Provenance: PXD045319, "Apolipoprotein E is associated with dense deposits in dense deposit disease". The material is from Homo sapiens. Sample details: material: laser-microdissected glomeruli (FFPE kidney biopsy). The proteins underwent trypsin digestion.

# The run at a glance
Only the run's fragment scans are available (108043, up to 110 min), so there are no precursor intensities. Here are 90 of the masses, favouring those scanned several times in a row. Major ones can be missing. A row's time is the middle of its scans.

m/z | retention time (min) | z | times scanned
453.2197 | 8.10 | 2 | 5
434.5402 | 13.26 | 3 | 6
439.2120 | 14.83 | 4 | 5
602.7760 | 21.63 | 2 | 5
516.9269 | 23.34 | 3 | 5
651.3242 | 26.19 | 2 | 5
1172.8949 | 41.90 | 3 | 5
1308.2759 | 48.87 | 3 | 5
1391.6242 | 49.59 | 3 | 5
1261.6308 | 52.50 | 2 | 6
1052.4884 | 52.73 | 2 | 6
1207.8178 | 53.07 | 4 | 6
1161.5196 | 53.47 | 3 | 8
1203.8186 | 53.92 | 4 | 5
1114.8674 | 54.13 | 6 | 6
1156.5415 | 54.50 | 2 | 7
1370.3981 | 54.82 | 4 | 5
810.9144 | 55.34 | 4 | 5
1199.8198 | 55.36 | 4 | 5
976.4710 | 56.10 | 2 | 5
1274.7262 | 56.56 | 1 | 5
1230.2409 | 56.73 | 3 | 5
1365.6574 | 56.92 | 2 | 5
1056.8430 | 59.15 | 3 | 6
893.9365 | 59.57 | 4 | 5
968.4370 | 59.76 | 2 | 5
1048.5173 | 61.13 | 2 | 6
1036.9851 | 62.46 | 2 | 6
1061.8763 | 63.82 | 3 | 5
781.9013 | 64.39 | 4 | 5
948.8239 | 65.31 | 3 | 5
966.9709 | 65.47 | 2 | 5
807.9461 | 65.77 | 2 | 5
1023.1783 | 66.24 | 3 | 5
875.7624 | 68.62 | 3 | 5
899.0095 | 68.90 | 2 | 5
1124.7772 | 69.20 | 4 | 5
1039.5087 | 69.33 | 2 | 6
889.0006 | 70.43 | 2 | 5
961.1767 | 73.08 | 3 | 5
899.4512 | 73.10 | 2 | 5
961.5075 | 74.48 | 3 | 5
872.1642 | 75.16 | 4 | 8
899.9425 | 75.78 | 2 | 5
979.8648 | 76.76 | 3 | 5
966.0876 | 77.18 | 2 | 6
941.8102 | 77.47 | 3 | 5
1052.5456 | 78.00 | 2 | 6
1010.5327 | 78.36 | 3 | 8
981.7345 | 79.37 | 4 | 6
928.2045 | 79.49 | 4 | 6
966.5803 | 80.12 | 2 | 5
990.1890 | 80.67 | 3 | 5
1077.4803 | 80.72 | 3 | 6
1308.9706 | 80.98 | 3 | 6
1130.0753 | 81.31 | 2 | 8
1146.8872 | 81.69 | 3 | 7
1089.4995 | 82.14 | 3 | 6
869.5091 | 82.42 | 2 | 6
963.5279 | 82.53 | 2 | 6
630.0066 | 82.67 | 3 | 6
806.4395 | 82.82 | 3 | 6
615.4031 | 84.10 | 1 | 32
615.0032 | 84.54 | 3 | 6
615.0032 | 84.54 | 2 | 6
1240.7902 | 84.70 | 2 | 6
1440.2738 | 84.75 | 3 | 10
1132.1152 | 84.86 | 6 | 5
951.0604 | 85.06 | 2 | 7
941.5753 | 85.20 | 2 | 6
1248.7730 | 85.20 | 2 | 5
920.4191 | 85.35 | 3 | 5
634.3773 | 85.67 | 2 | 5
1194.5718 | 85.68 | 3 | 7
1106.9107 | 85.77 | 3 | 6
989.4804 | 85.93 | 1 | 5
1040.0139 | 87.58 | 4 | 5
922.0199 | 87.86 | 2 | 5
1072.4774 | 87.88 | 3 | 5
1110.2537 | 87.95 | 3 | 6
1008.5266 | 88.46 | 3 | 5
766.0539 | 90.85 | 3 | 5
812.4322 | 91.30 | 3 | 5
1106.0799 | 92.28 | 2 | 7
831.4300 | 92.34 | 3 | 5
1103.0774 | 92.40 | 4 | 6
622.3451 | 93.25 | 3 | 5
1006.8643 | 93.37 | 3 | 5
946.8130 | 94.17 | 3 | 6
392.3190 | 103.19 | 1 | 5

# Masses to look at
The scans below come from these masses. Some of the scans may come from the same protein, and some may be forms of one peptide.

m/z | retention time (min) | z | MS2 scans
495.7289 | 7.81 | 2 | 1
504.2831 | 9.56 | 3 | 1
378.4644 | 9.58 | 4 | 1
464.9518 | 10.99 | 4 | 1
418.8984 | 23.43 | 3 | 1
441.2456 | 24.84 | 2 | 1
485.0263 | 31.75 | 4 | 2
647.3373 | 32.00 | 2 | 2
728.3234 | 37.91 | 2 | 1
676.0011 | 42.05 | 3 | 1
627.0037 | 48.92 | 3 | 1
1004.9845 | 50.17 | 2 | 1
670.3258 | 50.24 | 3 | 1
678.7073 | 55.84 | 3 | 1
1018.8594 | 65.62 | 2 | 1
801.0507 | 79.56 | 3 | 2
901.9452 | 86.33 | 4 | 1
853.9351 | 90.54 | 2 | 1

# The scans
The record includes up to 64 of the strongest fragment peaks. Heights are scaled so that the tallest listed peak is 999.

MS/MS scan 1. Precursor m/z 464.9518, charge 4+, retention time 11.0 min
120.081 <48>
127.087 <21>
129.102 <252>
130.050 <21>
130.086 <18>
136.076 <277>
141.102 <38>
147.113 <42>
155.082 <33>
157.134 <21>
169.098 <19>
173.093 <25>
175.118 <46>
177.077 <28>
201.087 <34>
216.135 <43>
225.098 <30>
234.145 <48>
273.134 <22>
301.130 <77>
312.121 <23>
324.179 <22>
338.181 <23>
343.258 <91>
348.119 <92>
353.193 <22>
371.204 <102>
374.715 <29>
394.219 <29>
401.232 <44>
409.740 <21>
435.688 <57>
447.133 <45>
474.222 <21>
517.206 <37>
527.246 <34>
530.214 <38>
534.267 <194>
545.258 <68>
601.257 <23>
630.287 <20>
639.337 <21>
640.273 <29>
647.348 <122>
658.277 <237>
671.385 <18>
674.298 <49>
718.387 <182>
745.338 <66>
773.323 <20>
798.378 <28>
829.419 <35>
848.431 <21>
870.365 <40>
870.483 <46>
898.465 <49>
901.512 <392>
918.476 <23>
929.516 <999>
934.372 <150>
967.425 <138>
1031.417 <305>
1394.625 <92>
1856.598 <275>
Annotated peaks: 175.118 (y1+ +R), 934.372 (y7+), 1031.417 (y8+ +P), 530.214 (b4+), 601.257 (b5+ +A), 301.130 (b5++), 658.277 (b6+ +G), 870.365 (y7-CH4SO+), 967.425 (y8-CH4SO+), 640.273 (b6-H2O+)
Best hit: ERDEAGPAPPC[Carbamidomethyl]MM[Oxidation]HSR (tentative); or ERDEAGPAPPC[Carbamidomethyl]M[Oxidation]MHSR (tentative)

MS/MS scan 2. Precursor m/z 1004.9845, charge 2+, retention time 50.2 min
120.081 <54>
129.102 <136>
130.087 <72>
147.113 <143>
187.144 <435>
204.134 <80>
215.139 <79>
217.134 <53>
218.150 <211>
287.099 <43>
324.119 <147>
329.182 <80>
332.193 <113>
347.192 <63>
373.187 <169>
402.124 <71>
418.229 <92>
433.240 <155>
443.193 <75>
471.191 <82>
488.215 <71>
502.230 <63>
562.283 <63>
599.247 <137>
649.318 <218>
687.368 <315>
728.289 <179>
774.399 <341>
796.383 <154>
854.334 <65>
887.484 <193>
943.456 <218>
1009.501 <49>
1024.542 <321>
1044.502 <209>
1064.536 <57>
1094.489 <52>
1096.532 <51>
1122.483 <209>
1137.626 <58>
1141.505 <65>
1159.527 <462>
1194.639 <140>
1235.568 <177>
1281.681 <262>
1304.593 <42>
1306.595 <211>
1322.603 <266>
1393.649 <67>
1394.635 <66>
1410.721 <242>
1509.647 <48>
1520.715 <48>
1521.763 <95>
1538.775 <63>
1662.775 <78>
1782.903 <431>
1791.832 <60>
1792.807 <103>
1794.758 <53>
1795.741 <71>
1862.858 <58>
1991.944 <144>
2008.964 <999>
Annotated peaks: 147.113 (y1+ +K), 218.150 (y2+ +A), 347.192 (y3+ +E), 418.229 (y4+ +A), 687.368 (y7+ +PTA), 774.399 (y8+ +S), 887.484 (y9+ +L), 1024.542 (y10+ +H), 1137.626 (y11+ +L), 1194.639 (y12+ +G), 1281.681 (y13+ +S), 1410.721 (y14+ +E), 1538.775 (y15+ +Q), 1782.903 (y17+ +PF), 324.119 (b3+ +[Gln->pyro-Glu]-QDP), 471.191 (b4+ +F), 599.247 (b5+ +Q), 728.289 (b6+ +E), 1122.483 (b10+), 1235.568 (b11+ +L), 1322.603 (b12+ +S), 1520.715 (b14+ +PT), 1662.775 (b16+ +AA), 1791.832 (b17+ +E), 1862.858 (b18+ +A), 129.102 (y1-H2O+), 130.087 (y1-NH3+), 329.182 (y3-H2O+), 1521.763 (y15-NH3+), 854.334 (b8-H2O+), 1304.593 (b12-H2O+), 443.193 (a4+), 1094.489 (a10+), 2008.964 (precursor+), 373.187 (int PFQ), 488.215 (int DPFQ), 502.230 (int PFQE), 120.081 (F immonium)
Best hit: [Gln->pyro-Glu]-QDPFQESGLHLSPTAAEAK (firm)

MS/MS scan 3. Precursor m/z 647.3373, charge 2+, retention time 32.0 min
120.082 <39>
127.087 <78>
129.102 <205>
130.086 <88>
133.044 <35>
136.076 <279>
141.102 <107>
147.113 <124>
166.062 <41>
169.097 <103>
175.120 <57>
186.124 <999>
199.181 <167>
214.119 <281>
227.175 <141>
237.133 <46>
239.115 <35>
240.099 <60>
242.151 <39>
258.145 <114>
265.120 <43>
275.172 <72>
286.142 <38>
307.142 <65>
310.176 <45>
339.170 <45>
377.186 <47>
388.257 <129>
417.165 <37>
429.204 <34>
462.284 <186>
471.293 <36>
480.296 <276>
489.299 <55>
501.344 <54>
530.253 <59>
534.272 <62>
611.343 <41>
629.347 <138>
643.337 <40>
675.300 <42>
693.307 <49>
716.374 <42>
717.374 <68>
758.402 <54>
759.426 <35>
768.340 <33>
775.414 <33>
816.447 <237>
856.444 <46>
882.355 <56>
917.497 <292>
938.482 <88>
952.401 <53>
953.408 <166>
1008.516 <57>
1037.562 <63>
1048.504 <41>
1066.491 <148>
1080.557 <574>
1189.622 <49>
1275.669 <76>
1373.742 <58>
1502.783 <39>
Annotated peaks: 147.113 (y1+ +K), 275.172 (y2+ +Q), 388.257 (y3+ +L), 501.344 (y4+ +I), 759.426 (y6+ +EE), 816.447 (y7+ +G), 917.497 (y8+ +T), 1080.557 (y9+ +Y), 214.119 (b2+ +NV), 377.186 (b3+ +Y), 129.102 (y1-H2O+), 130.086 (y1-NH3+), 258.145 (y2-NH3+), 186.124 (a2+), 199.181 (int IL-CO), 227.175 (int IL), 242.151 (int LQ), 265.120 (int YT), 417.165 (int TGEE), 136.076 (Y immonium)
Best hit: NVYTGEEILQK (firm)

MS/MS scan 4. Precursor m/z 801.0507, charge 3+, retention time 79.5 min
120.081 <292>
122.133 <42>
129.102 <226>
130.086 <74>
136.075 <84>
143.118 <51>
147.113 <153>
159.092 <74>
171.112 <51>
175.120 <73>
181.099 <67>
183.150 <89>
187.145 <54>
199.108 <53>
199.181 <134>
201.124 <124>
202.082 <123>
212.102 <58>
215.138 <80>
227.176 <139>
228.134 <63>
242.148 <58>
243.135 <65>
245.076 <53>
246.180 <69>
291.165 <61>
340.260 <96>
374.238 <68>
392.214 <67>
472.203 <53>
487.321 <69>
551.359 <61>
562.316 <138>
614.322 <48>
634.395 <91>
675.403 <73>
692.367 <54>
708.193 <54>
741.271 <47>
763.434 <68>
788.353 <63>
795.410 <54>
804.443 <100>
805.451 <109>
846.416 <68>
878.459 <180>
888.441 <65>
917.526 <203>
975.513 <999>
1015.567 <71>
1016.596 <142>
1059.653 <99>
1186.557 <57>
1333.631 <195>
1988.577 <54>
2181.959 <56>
Annotated peaks: 147.113 (y1+ +K), 246.180 (y2+ +V), 374.238 (y3+ +Q), 487.321 (y4+ +L), 634.395 (y5+ +F), 763.434 (y6+ +E), 878.459 (y7+ +D), 975.513 (y8+ +P), 1333.631 (y12+), 202.082 (b2+ +SN), 129.102 (y1-H2O+), 130.086 (y1-NH3+), 143.118 (int IG-CO), 171.112 (int IG), 187.145 (int TI-CO), 199.181 (int II-CO), 215.138 (int TI), 227.176 (int II), 228.134 (int QV), 242.148 (int LQ), 245.076 (int DE), 120.081 (F immonium)
Best hit: SNMGFGFTIIGGDEPDEFLQVK (good)

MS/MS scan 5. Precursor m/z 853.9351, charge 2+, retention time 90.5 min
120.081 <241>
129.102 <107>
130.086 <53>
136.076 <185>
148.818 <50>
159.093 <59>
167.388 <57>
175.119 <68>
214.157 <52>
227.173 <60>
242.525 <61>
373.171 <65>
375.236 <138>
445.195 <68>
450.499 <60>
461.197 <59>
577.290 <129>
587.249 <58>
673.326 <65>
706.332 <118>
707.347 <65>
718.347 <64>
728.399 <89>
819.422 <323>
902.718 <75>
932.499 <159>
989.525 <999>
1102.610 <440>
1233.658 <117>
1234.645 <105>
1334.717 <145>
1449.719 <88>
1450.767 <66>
Annotated peaks: 175.119 (y1+ +R), 375.236 (y3+ +LS), 577.290 (y5+ +SD), 706.332 (y6+ +Q[Deamidated]), 819.422 (y7+ +L), 932.499 (y8+ +L), 989.525 (y9+ +G), 1102.610 (y10+ +L), 1233.658 (y11+ +M), 1334.717 (y12+ +T), 1449.719 (y13+ +D), 373.171 (b4+), 718.347 (b7+ +TML), 587.249 (b6-H2O+), 227.173 (int LL), 445.195 (int LQ[Deamidated]SD)
Best hit: GSLDTMLGLLQ[Deamidated]SDLSR (firm)

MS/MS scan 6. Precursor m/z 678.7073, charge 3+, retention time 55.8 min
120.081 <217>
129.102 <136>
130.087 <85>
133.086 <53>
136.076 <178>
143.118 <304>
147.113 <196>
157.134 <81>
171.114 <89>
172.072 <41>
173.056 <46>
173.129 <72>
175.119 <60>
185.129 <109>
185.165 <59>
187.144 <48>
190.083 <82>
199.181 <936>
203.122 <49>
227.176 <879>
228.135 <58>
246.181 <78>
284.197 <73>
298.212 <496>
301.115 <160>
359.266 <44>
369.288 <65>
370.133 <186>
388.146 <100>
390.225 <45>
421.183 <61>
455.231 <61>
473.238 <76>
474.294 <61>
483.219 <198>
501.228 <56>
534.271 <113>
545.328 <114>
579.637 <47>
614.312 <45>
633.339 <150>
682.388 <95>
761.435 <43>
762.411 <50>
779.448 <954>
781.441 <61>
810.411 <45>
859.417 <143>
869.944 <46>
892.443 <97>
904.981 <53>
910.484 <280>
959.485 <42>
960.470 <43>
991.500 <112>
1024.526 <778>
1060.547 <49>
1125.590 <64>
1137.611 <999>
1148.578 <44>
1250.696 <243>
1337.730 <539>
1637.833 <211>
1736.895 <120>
Annotated peaks: 147.113 (y1+ +K), 246.181 (y2+ +V), 359.266 (y3+ +I), 474.294 (y4+ +D), 545.328 (y5+ +A), 682.388 (y6+ +H), 779.448 (y7+ +P), 390.225 (y7++), 910.484 (y8+ +M), 1024.526 (y9+ +N), 1137.611 (y10+ +I), 1250.696 (y11+ +I), 1337.730 (y12+ +S), 1637.833 (y15+ +N[Deamidated]GQ), 1736.895 (y16+ +V), 579.637 (y16+++), 227.176 (b2+ +IL), 298.212 (b3+ +A), 129.102 (y1-H2O+), 130.087 (y1-NH3+), 761.435 (y7-H2O+), 762.411 (y7-NH3+), 810.411 (y15-H2O++), 199.181 (a2+), 143.118 (int AV-CO), 157.134 (int LA-CO), 171.114 (int AV), 173.056 (int N[Deamidated]G), 185.129 (int LA), 228.135 (int IN), 284.197 (int LAV), 301.115 (int N[Deamidated]GQ), 388.146 (int N[Deamidated]GQS), 421.183 (int PHAD), 534.271 (int PHADI), 633.339 (int PHADIV)
Best hit: ILAVN[Deamidated]GQSIINMPHADIVK (good)

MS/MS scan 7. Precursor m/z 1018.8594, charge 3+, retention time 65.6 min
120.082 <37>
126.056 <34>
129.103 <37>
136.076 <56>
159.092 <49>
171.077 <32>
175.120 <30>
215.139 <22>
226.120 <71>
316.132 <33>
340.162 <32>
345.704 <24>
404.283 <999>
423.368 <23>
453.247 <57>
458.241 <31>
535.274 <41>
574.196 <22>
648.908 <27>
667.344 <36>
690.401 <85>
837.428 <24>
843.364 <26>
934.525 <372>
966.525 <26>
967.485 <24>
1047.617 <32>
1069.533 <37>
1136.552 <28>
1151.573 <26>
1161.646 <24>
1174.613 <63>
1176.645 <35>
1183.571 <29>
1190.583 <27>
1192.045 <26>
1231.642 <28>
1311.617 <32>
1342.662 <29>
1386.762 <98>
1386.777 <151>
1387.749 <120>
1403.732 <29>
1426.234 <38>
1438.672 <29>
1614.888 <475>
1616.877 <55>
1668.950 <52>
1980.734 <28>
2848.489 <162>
Annotated peaks: 175.120 (y1+ +R), 690.401 (y6+), 345.704 (y6++), 934.525 (y8+ +PF), 1047.617 (y9+ +L), 1161.646 (y10+ +N), 1386.762 (y12+ +PQ), 1176.645 (y22++), 316.132 (b2+ +WE), 340.162 (int PQN), 453.247 (int IPQN), 120.082 (F immonium), 159.092 (W immonium)
Best hit: WENQGSPQTSLSAPAIPQNLPFPPALHR with an M+1 precursor (good)

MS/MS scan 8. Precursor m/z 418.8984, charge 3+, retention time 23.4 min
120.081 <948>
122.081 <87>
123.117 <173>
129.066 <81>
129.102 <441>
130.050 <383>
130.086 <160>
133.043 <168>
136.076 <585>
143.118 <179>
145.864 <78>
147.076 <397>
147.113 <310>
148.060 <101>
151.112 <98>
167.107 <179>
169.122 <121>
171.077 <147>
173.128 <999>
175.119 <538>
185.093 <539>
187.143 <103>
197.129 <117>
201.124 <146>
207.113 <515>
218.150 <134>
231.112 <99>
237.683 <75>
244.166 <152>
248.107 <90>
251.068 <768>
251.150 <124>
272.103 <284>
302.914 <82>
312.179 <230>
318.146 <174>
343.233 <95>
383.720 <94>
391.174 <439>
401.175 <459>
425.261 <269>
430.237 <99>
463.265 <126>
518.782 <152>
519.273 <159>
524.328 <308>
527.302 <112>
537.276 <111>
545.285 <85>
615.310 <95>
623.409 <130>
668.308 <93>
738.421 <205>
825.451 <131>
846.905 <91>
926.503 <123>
Annotated peaks: 175.119 (y1+ +R), 312.179 (y2+ +H), 425.261 (y3+ +I), 524.328 (y4+ +V), 623.409 (y5+ +V), 738.421 (y6+ +D), 825.451 (y7+ +S), 926.503 (y8+ +T), 201.124 (b2+ +SL), 430.237 (b4+ +QT), 518.782 (y9-H2O++), 519.273 (y9-NH3++), 173.128 (a2+)
Best hit: SLQTSDVVIHR (firm)

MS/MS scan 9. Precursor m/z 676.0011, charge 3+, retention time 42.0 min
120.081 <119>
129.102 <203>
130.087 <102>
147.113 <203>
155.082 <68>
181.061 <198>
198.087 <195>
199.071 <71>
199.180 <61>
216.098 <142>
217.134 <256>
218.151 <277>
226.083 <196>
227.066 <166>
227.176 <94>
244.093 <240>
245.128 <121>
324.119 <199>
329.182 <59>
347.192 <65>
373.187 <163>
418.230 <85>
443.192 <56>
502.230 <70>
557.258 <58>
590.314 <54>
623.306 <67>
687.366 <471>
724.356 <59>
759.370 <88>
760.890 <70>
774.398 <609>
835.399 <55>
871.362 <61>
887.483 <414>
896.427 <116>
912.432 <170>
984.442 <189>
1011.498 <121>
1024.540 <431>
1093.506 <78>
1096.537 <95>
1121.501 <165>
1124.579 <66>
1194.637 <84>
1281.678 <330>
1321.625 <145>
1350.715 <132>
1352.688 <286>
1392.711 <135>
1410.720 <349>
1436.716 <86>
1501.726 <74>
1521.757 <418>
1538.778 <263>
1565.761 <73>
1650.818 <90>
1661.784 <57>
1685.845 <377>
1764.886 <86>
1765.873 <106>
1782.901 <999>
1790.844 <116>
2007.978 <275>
Relative to scan 2, this peptide measures about 17.03 Da heavier. The peaks in common include that scan's y8+, y9+, y10+, y12+, y13+, y14+, y15+ and y17+.
Annotated peaks: 147.113 (y1+ +K), 218.151 (y2+ +A), 347.192 (y3+ +E), 418.230 (y4+ +A), 590.314 (y6+ +TA), 687.366 (y7+ +P), 774.398 (y8+ +S), 887.483 (y9+ +L), 1024.540 (y10+ +H), 1194.637 (y12+ +GL), 1281.678 (y13+ +S), 1410.720 (y14+ +E), 1538.778 (y15+ +Q), 1685.845 (y16+ +F), 1782.901 (y17+ +P), 244.093 (b2+ +QD), 129.102 (y1-H2O+), 130.087 (y1-NH3+), 329.182 (y3-H2O+), 1392.711 (y14-H2O+), 1521.757 (y15-NH3+), 760.890 (y15-H2O++), 1764.886 (y17-H2O+), 1765.873 (y17-NH3+), 226.083 (b2-H2O+), 227.066 (b2-NH3+), 324.119 (b3-NH3+), 871.362 (b8-H2O+), 984.442 (b9-H2O+), 1121.501 (b10-H2O+), 1321.625 (b12-H2O+), 1661.784 (b16-H2O+), 1790.844 (b17-H2O+), 216.098 (a2+), 217.134 (int PF-CO), 245.128 (int PF), 373.187 (int PFQ), 502.230 (int PFQE), 120.081 (F immonium)
Best hit: QDPFQESGLHLSPTAAEAK (firm)

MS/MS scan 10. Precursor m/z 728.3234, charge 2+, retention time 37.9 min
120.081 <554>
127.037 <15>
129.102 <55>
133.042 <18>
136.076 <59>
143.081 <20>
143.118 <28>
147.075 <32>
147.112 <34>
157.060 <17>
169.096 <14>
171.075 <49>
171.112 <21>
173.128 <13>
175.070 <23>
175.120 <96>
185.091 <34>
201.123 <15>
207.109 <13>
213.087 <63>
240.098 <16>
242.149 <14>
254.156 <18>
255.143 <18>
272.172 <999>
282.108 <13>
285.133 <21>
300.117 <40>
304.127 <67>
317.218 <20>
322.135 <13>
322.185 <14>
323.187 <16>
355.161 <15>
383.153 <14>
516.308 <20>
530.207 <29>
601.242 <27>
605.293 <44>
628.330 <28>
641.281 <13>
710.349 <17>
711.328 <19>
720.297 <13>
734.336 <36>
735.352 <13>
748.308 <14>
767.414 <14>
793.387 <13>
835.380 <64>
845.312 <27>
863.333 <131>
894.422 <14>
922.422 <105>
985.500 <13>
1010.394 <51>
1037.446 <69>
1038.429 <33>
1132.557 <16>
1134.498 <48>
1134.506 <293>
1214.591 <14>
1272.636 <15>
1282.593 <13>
Annotated peaks: 175.120 (y1+ +R), 272.172 (y2+ +P), 605.293 (y5+ +AFD), 734.336 (y6+ +E), 835.380 (y7+ +T), 922.422 (y8+ +S), 1037.446 (y9+ +D), 1134.506 (y10+ +P), 641.281 (y11++ +F), 175.070 (b2+ +SS), 322.135 (b3+ +F), 255.143 (y2-NH3+), 157.060 (b2-H2O+), 304.127 (b3-H2O+), 147.075 (a2+), 185.091 (int PD-CO), 213.087 (int PD), 282.108 (int PDS-H2O), 300.117 (int PDS), 530.207 (int PDSTE), 601.242 (int PDSTEA), 120.081 (F immonium)
Best hit: SSFPDSTEAFDPR (firm)

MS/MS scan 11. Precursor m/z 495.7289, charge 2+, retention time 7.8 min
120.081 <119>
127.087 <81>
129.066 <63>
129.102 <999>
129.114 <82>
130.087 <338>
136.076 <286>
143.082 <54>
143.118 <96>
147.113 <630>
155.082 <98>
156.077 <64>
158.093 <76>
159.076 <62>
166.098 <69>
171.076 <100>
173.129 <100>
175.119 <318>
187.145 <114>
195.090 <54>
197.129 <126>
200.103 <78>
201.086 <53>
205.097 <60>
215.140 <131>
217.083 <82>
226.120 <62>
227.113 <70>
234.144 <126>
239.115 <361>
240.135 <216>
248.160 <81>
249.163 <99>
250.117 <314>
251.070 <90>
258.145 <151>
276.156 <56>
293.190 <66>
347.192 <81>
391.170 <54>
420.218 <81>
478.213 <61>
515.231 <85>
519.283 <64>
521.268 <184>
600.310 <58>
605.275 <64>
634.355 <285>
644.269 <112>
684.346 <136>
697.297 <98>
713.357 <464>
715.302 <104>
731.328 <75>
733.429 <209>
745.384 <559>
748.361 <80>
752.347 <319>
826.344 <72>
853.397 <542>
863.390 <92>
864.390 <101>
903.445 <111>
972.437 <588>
Annotated peaks: 147.113 (y1+ +K), 276.156 (y2+ +E), 347.192 (y3+ +A), 605.275 (y5+ +EE), 752.347 (y6+ +F), 853.397 (y7+ +T), 239.115 (b2+ +HT), 515.231 (b4+ +FE), 644.269 (b5+ +E), 715.302 (b6+ +A), 129.102 (y1-H2O+), 130.087 (y1-NH3+), 258.145 (y2-H2O+), 697.297 (b6-H2O+), 826.344 (b7-H2O+), 120.081 (F immonium)
Best hit: HTFEEAEK (firm)

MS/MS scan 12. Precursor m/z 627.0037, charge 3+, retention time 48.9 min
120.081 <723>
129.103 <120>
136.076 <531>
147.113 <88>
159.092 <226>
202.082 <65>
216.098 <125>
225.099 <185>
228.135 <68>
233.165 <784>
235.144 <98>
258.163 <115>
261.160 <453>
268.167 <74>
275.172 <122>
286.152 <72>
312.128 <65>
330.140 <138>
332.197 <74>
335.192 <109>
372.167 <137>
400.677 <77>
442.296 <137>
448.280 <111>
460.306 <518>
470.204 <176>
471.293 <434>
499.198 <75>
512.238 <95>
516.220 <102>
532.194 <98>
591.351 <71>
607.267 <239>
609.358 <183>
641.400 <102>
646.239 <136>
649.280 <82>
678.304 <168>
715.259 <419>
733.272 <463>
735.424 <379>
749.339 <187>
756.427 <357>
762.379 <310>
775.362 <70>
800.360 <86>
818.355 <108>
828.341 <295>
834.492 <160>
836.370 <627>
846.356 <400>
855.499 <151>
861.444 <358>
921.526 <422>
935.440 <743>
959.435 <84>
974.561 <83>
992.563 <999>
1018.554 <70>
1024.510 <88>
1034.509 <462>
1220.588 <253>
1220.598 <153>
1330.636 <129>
Annotated peaks: 147.113 (y1+ +K), 275.172 (y3+ +AG), 471.293 (y5+ +PV), 641.400 (y7+ +GI), 756.427 (y8+ +D), 855.499 (y9+ +V), 1018.554 (y10+ +Y), 762.379 (b7+), 861.444 (b8+ +V), 1024.510 (b9+ +Y), 129.103 (y1-H2O+), 1220.598 (b11-H2O+), 136.076 (Y immonium)
Best hit: LHPGDELVYVDGIPVAGK (good)
Likely interfering peptide: FLASVSTVLTSK [z=2] - 261.160 (b2+), 332.197 (b3+), 335.192 (y3+), 448.280 (y4+), 735.424 (y7+), 834.492 (y8+), 921.526 (y9+), 992.563 (y10+)

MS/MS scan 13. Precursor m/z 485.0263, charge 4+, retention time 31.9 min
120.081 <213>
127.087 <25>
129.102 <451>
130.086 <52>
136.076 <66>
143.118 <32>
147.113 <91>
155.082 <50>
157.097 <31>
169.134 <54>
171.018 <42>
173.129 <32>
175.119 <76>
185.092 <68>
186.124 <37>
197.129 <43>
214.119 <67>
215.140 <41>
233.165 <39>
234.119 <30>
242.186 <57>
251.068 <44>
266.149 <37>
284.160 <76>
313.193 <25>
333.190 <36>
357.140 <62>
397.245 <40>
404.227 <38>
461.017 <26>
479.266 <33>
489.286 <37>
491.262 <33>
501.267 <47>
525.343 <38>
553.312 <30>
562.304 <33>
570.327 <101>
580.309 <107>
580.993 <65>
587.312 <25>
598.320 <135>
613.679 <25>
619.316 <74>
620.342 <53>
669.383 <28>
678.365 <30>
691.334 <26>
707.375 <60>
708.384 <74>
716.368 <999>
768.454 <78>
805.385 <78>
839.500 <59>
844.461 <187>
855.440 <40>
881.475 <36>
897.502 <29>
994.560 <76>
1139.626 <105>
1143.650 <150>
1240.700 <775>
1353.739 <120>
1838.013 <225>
Annotated peaks: 175.119 (y1+ +R), 333.190 (y3+ +AS), 404.227 (y4+ +A), 491.262 (y5+ +S), 562.304 (y6+ +A), 619.316 (y7+ +G), 716.368 (y8+ +P), 844.461 (y9+ +K), 1143.650 (y12+ +SVL), 1240.700 (y13+ +P), 580.993 (y18+++), 1838.013 (y19+ +P), 197.129 (b2+ +VP), 881.475 (b9+), 169.134 (a2+), 127.087 (int PG-CO), 155.082 (int PG), 157.097 (int PS-CO), 185.092 (int PS), 242.186 (int KL), 266.149 (int PSV-H2O), 284.160 (int PSV), 357.140 (int PGSD), 397.245 (int LPSV), 525.343 (int PSVLK), 598.320 (int PGSDKL)
Best hit: VPGSDKLPSVLKPGASAASR (firm)

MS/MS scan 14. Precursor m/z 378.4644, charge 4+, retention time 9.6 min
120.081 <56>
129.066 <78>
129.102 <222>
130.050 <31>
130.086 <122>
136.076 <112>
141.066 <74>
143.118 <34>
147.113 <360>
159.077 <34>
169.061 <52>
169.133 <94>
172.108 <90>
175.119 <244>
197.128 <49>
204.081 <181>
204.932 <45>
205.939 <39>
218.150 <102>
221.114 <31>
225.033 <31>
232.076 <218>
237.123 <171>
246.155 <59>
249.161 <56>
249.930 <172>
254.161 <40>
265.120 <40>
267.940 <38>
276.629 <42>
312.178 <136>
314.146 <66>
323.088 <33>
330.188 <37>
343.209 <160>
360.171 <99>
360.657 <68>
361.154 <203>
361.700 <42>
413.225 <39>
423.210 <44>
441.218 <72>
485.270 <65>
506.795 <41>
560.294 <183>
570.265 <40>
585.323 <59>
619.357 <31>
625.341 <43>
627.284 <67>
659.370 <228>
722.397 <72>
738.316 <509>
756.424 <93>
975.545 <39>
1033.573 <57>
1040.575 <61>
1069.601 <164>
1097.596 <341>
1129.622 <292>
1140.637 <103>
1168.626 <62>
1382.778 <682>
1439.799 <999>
Annotated peaks: 175.119 (y1+ +R), 246.155 (y2+ +A), 343.209 (y3+ +P), 172.108 (y3++), 625.341 (y7+), 722.397 (y8+ +P), 361.700 (y8++), 975.545 (y10+ +PR), 1129.622 (y12+ +PG), 1382.778 (y14+ +PR), 1439.799 (y15+ +G), 129.066 (b2+ +AG), 1040.575 (b11+), 1097.596 (b12+ +G), 1168.626 (b13+ +A), 1069.601 (a12+), 1140.637 (a13+), 254.161 (int PR)
Best hit: AGPRPGPRPPGGAPAR (firm)

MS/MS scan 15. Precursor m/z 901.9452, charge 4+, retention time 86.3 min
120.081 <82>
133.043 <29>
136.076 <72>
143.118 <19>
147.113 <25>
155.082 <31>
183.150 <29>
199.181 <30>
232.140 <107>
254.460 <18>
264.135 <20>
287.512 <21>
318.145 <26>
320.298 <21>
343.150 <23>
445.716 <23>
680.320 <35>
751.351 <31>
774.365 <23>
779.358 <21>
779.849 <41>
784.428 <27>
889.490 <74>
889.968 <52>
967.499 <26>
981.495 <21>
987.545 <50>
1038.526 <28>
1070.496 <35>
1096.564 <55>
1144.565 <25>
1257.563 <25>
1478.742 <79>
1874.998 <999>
Annotated peaks: 232.140 (y2+ +GR), 967.499 (y9+), 889.490 (y16++), 1874.998 (y17+ +P), 987.545 (y18++ +V), 1096.564 (y20++ +SM), 318.145 (b3+ +GYP), 1478.742 (y13-H2O+), 120.081 (F immonium), 136.076 (Y immonium)
Best hit: GYPLPFDPEDPANSMVPPLAIMERPPPVMVN[Deamidated]GR (tentative)

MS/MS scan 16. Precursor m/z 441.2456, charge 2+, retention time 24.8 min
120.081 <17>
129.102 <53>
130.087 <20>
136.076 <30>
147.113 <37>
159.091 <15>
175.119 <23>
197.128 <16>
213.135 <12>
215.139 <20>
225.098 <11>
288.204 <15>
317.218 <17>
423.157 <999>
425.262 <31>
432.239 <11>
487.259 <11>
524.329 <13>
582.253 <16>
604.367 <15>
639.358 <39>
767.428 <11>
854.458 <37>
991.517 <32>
Annotated peaks: 175.119 (y1+ +R), 288.204 (y2+ +L), 425.262 (y3+ +H), 524.329 (y4+ +V), 639.358 (y5+ +D), 215.139 (a2+), 432.239 (precursor-H2O++)
Best hit: ELDVHLR (good)
Likely interfering peptide: MAEHSYSSLGLK [z=3] - 147.113 (y1+), 317.218 (y3+), 604.367 (y6+), 767.428 (y7+), 854.458 (y8+), 991.517 (y9+)

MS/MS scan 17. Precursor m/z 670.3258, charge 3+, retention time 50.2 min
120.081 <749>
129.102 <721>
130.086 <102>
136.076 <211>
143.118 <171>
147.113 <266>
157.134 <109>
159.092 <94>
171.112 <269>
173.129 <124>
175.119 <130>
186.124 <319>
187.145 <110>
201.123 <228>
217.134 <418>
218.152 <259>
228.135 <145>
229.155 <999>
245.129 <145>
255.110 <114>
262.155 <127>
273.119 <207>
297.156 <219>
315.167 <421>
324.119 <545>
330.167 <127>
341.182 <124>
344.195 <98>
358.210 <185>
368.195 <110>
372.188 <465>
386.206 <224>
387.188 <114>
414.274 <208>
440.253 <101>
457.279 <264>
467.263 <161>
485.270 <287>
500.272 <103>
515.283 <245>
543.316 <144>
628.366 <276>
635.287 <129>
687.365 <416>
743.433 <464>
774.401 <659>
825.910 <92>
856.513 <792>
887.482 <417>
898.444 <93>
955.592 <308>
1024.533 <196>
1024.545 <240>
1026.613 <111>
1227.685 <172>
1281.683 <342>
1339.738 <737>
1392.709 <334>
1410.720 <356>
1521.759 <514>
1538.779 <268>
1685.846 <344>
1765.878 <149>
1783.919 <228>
The same neutral mass as scan 2, in a different charge state and at about the same time. The peaks in common include scan 2's y2+, y7+, y8+, y9+, y10+, y13+, y14+ and y15+.
Annotated peaks: 147.113 (y1+ +K), 218.152 (y2+ +A), 687.365 (y7+), 774.401 (y8+ +S), 887.482 (y9+ +L), 1024.545 (y10+ +H), 1281.683 (y13+ +SGL), 1410.720 (y14+ +E), 1538.779 (y15+ +Q), 1685.846 (y16+ +F), 324.119 (b3+ +[Gln->pyro-Glu]-QDP), 129.102 (y1-H2O+), 130.086 (y1-NH3+), 201.123 (y2-NH3+), 330.167 (y3-NH3+), 1392.709 (y14-H2O+), 1521.759 (y15-NH3+), 1765.878 (y17-NH3+), 341.182 (int PTAA), 387.188 (int ESGL), 120.081 (F immonium)
Best hit: [Gln->pyro-Glu]-QDPFQESGLHLSPTAAEAK (firm)
Likely interfering peptide: LGGSAVISLEGKPL [z=2] - 171.112 (b2+), 228.135 (b3+), 229.155 (y2+), 315.167 (b4+), 386.206 (b5+), 414.274 (y4+), 485.270 (b6+), 543.316 (y5+), 743.433 (y7+), 856.513 (y8+), 1026.613 (y10+), 1227.685 (y13+)

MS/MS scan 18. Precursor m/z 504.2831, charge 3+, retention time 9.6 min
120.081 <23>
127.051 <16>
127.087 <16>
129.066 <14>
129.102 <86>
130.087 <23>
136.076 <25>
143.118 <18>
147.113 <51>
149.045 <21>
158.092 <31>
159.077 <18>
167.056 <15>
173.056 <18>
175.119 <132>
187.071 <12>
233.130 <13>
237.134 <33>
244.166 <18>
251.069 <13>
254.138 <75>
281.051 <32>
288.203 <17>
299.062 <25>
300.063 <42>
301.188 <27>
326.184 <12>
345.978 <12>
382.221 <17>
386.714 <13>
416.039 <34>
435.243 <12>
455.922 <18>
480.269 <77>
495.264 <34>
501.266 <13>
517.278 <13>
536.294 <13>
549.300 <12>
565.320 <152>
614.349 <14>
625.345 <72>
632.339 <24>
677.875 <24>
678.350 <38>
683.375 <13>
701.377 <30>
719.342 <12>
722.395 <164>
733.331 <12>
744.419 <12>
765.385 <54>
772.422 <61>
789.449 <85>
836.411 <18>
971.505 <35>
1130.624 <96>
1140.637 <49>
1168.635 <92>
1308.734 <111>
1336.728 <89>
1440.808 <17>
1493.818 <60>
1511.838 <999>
The same neutral mass as scan 14, in a different charge state and at about the same time. Recurring here: scan 14's b2+, b13+, y1+, y7+ and y8+.
Annotated peaks: 175.119 (y1+ +R), 625.345 (y7+), 722.395 (y8+ +P), 565.320 (y12++), 129.066 (b2+ +AG), 382.221 (b4+ +PR), 536.294 (b6+ +PG), 789.449 (b8+ +PR), 549.300 (b12++), 1168.635 (b13+ +A), 1336.728 (b15+ +PA), 158.092 (y1-NH3+), 326.184 (y3-NH3+), 683.375 (y14-NH3++), 772.422 (b8-NH3+), 386.714 (b8-NH3++), 435.243 (b9-NH3++), 1140.637 (a13+), 1308.734 (a15+)
Best hit: AGPRPGPRPPGGAPAR (firm)

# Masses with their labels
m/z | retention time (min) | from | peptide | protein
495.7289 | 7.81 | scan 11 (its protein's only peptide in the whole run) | HTFEEAEK | MTOR (rests on one peptide)
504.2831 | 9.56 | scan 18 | AGPRPGPRPPGGAPAR | MAGI2
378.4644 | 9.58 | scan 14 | AGPRPGPRPPGGAPAR | MAGI2
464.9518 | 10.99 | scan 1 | ERDEAGPAPPC[Carbamidomethyl]MM[Oxidation]HSR (site uncertain) | TINAGL1
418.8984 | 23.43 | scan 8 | SLQTSDVVIHR | MAGI2
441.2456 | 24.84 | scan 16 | ELDVHLR | MAGI2
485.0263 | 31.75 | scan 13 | VPGSDKLPSVLKPGASAASR | MAGI2
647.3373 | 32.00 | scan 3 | NVYTGEEILQK | FLT1
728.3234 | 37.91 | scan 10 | SSFPDSTEAFDPR | MAGI2
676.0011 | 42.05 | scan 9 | QDPFQESGLHLSPTAAEAK | NHERF2
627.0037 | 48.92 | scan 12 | LHPGDELVYVDGIPVAGK | MAGI2
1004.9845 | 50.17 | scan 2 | [Gln->pyro-Glu]-QDPFQESGLHLSPTAAEAK | NHERF2
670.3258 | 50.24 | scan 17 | [Gln->pyro-Glu]-QDPFQESGLHLSPTAAEAK | NHERF2
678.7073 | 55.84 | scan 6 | ILAVN[Deamidated]GQSIINMPHADIVK | MAGI2
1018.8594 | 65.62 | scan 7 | WENQGSPQTSLSAPAIPQNLPFPPALHR with an M+1 precursor | MAGI2
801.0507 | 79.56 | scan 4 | SNMGFGFTIIGGDEPDEFLQVK | MAGI2
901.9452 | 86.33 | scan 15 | GYPLPFDPEDPANSMVPPLAIMERPPPVMVN[Deamidated]GR (uncertain) | MAGI2, if the peptide is right
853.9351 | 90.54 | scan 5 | GSLDTMLGLLQ[Deamidated]SDLSR | TGFB1I1

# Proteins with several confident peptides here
- Scans 4, 6, 7, 8, 10, 12, 13, 14, 16 and 18: 9 peptides of Membrane-associated guanylate kinase, WW and PDZ domain-containing protein 2 (MAGI2, Q86UL8). These scans cover residues 432-453, 698-738, 776-782, 819-836, 915-925, 975-993, 1410-1425 and 1436-1455 of its 1455 residues. Scan 15 may belong here too.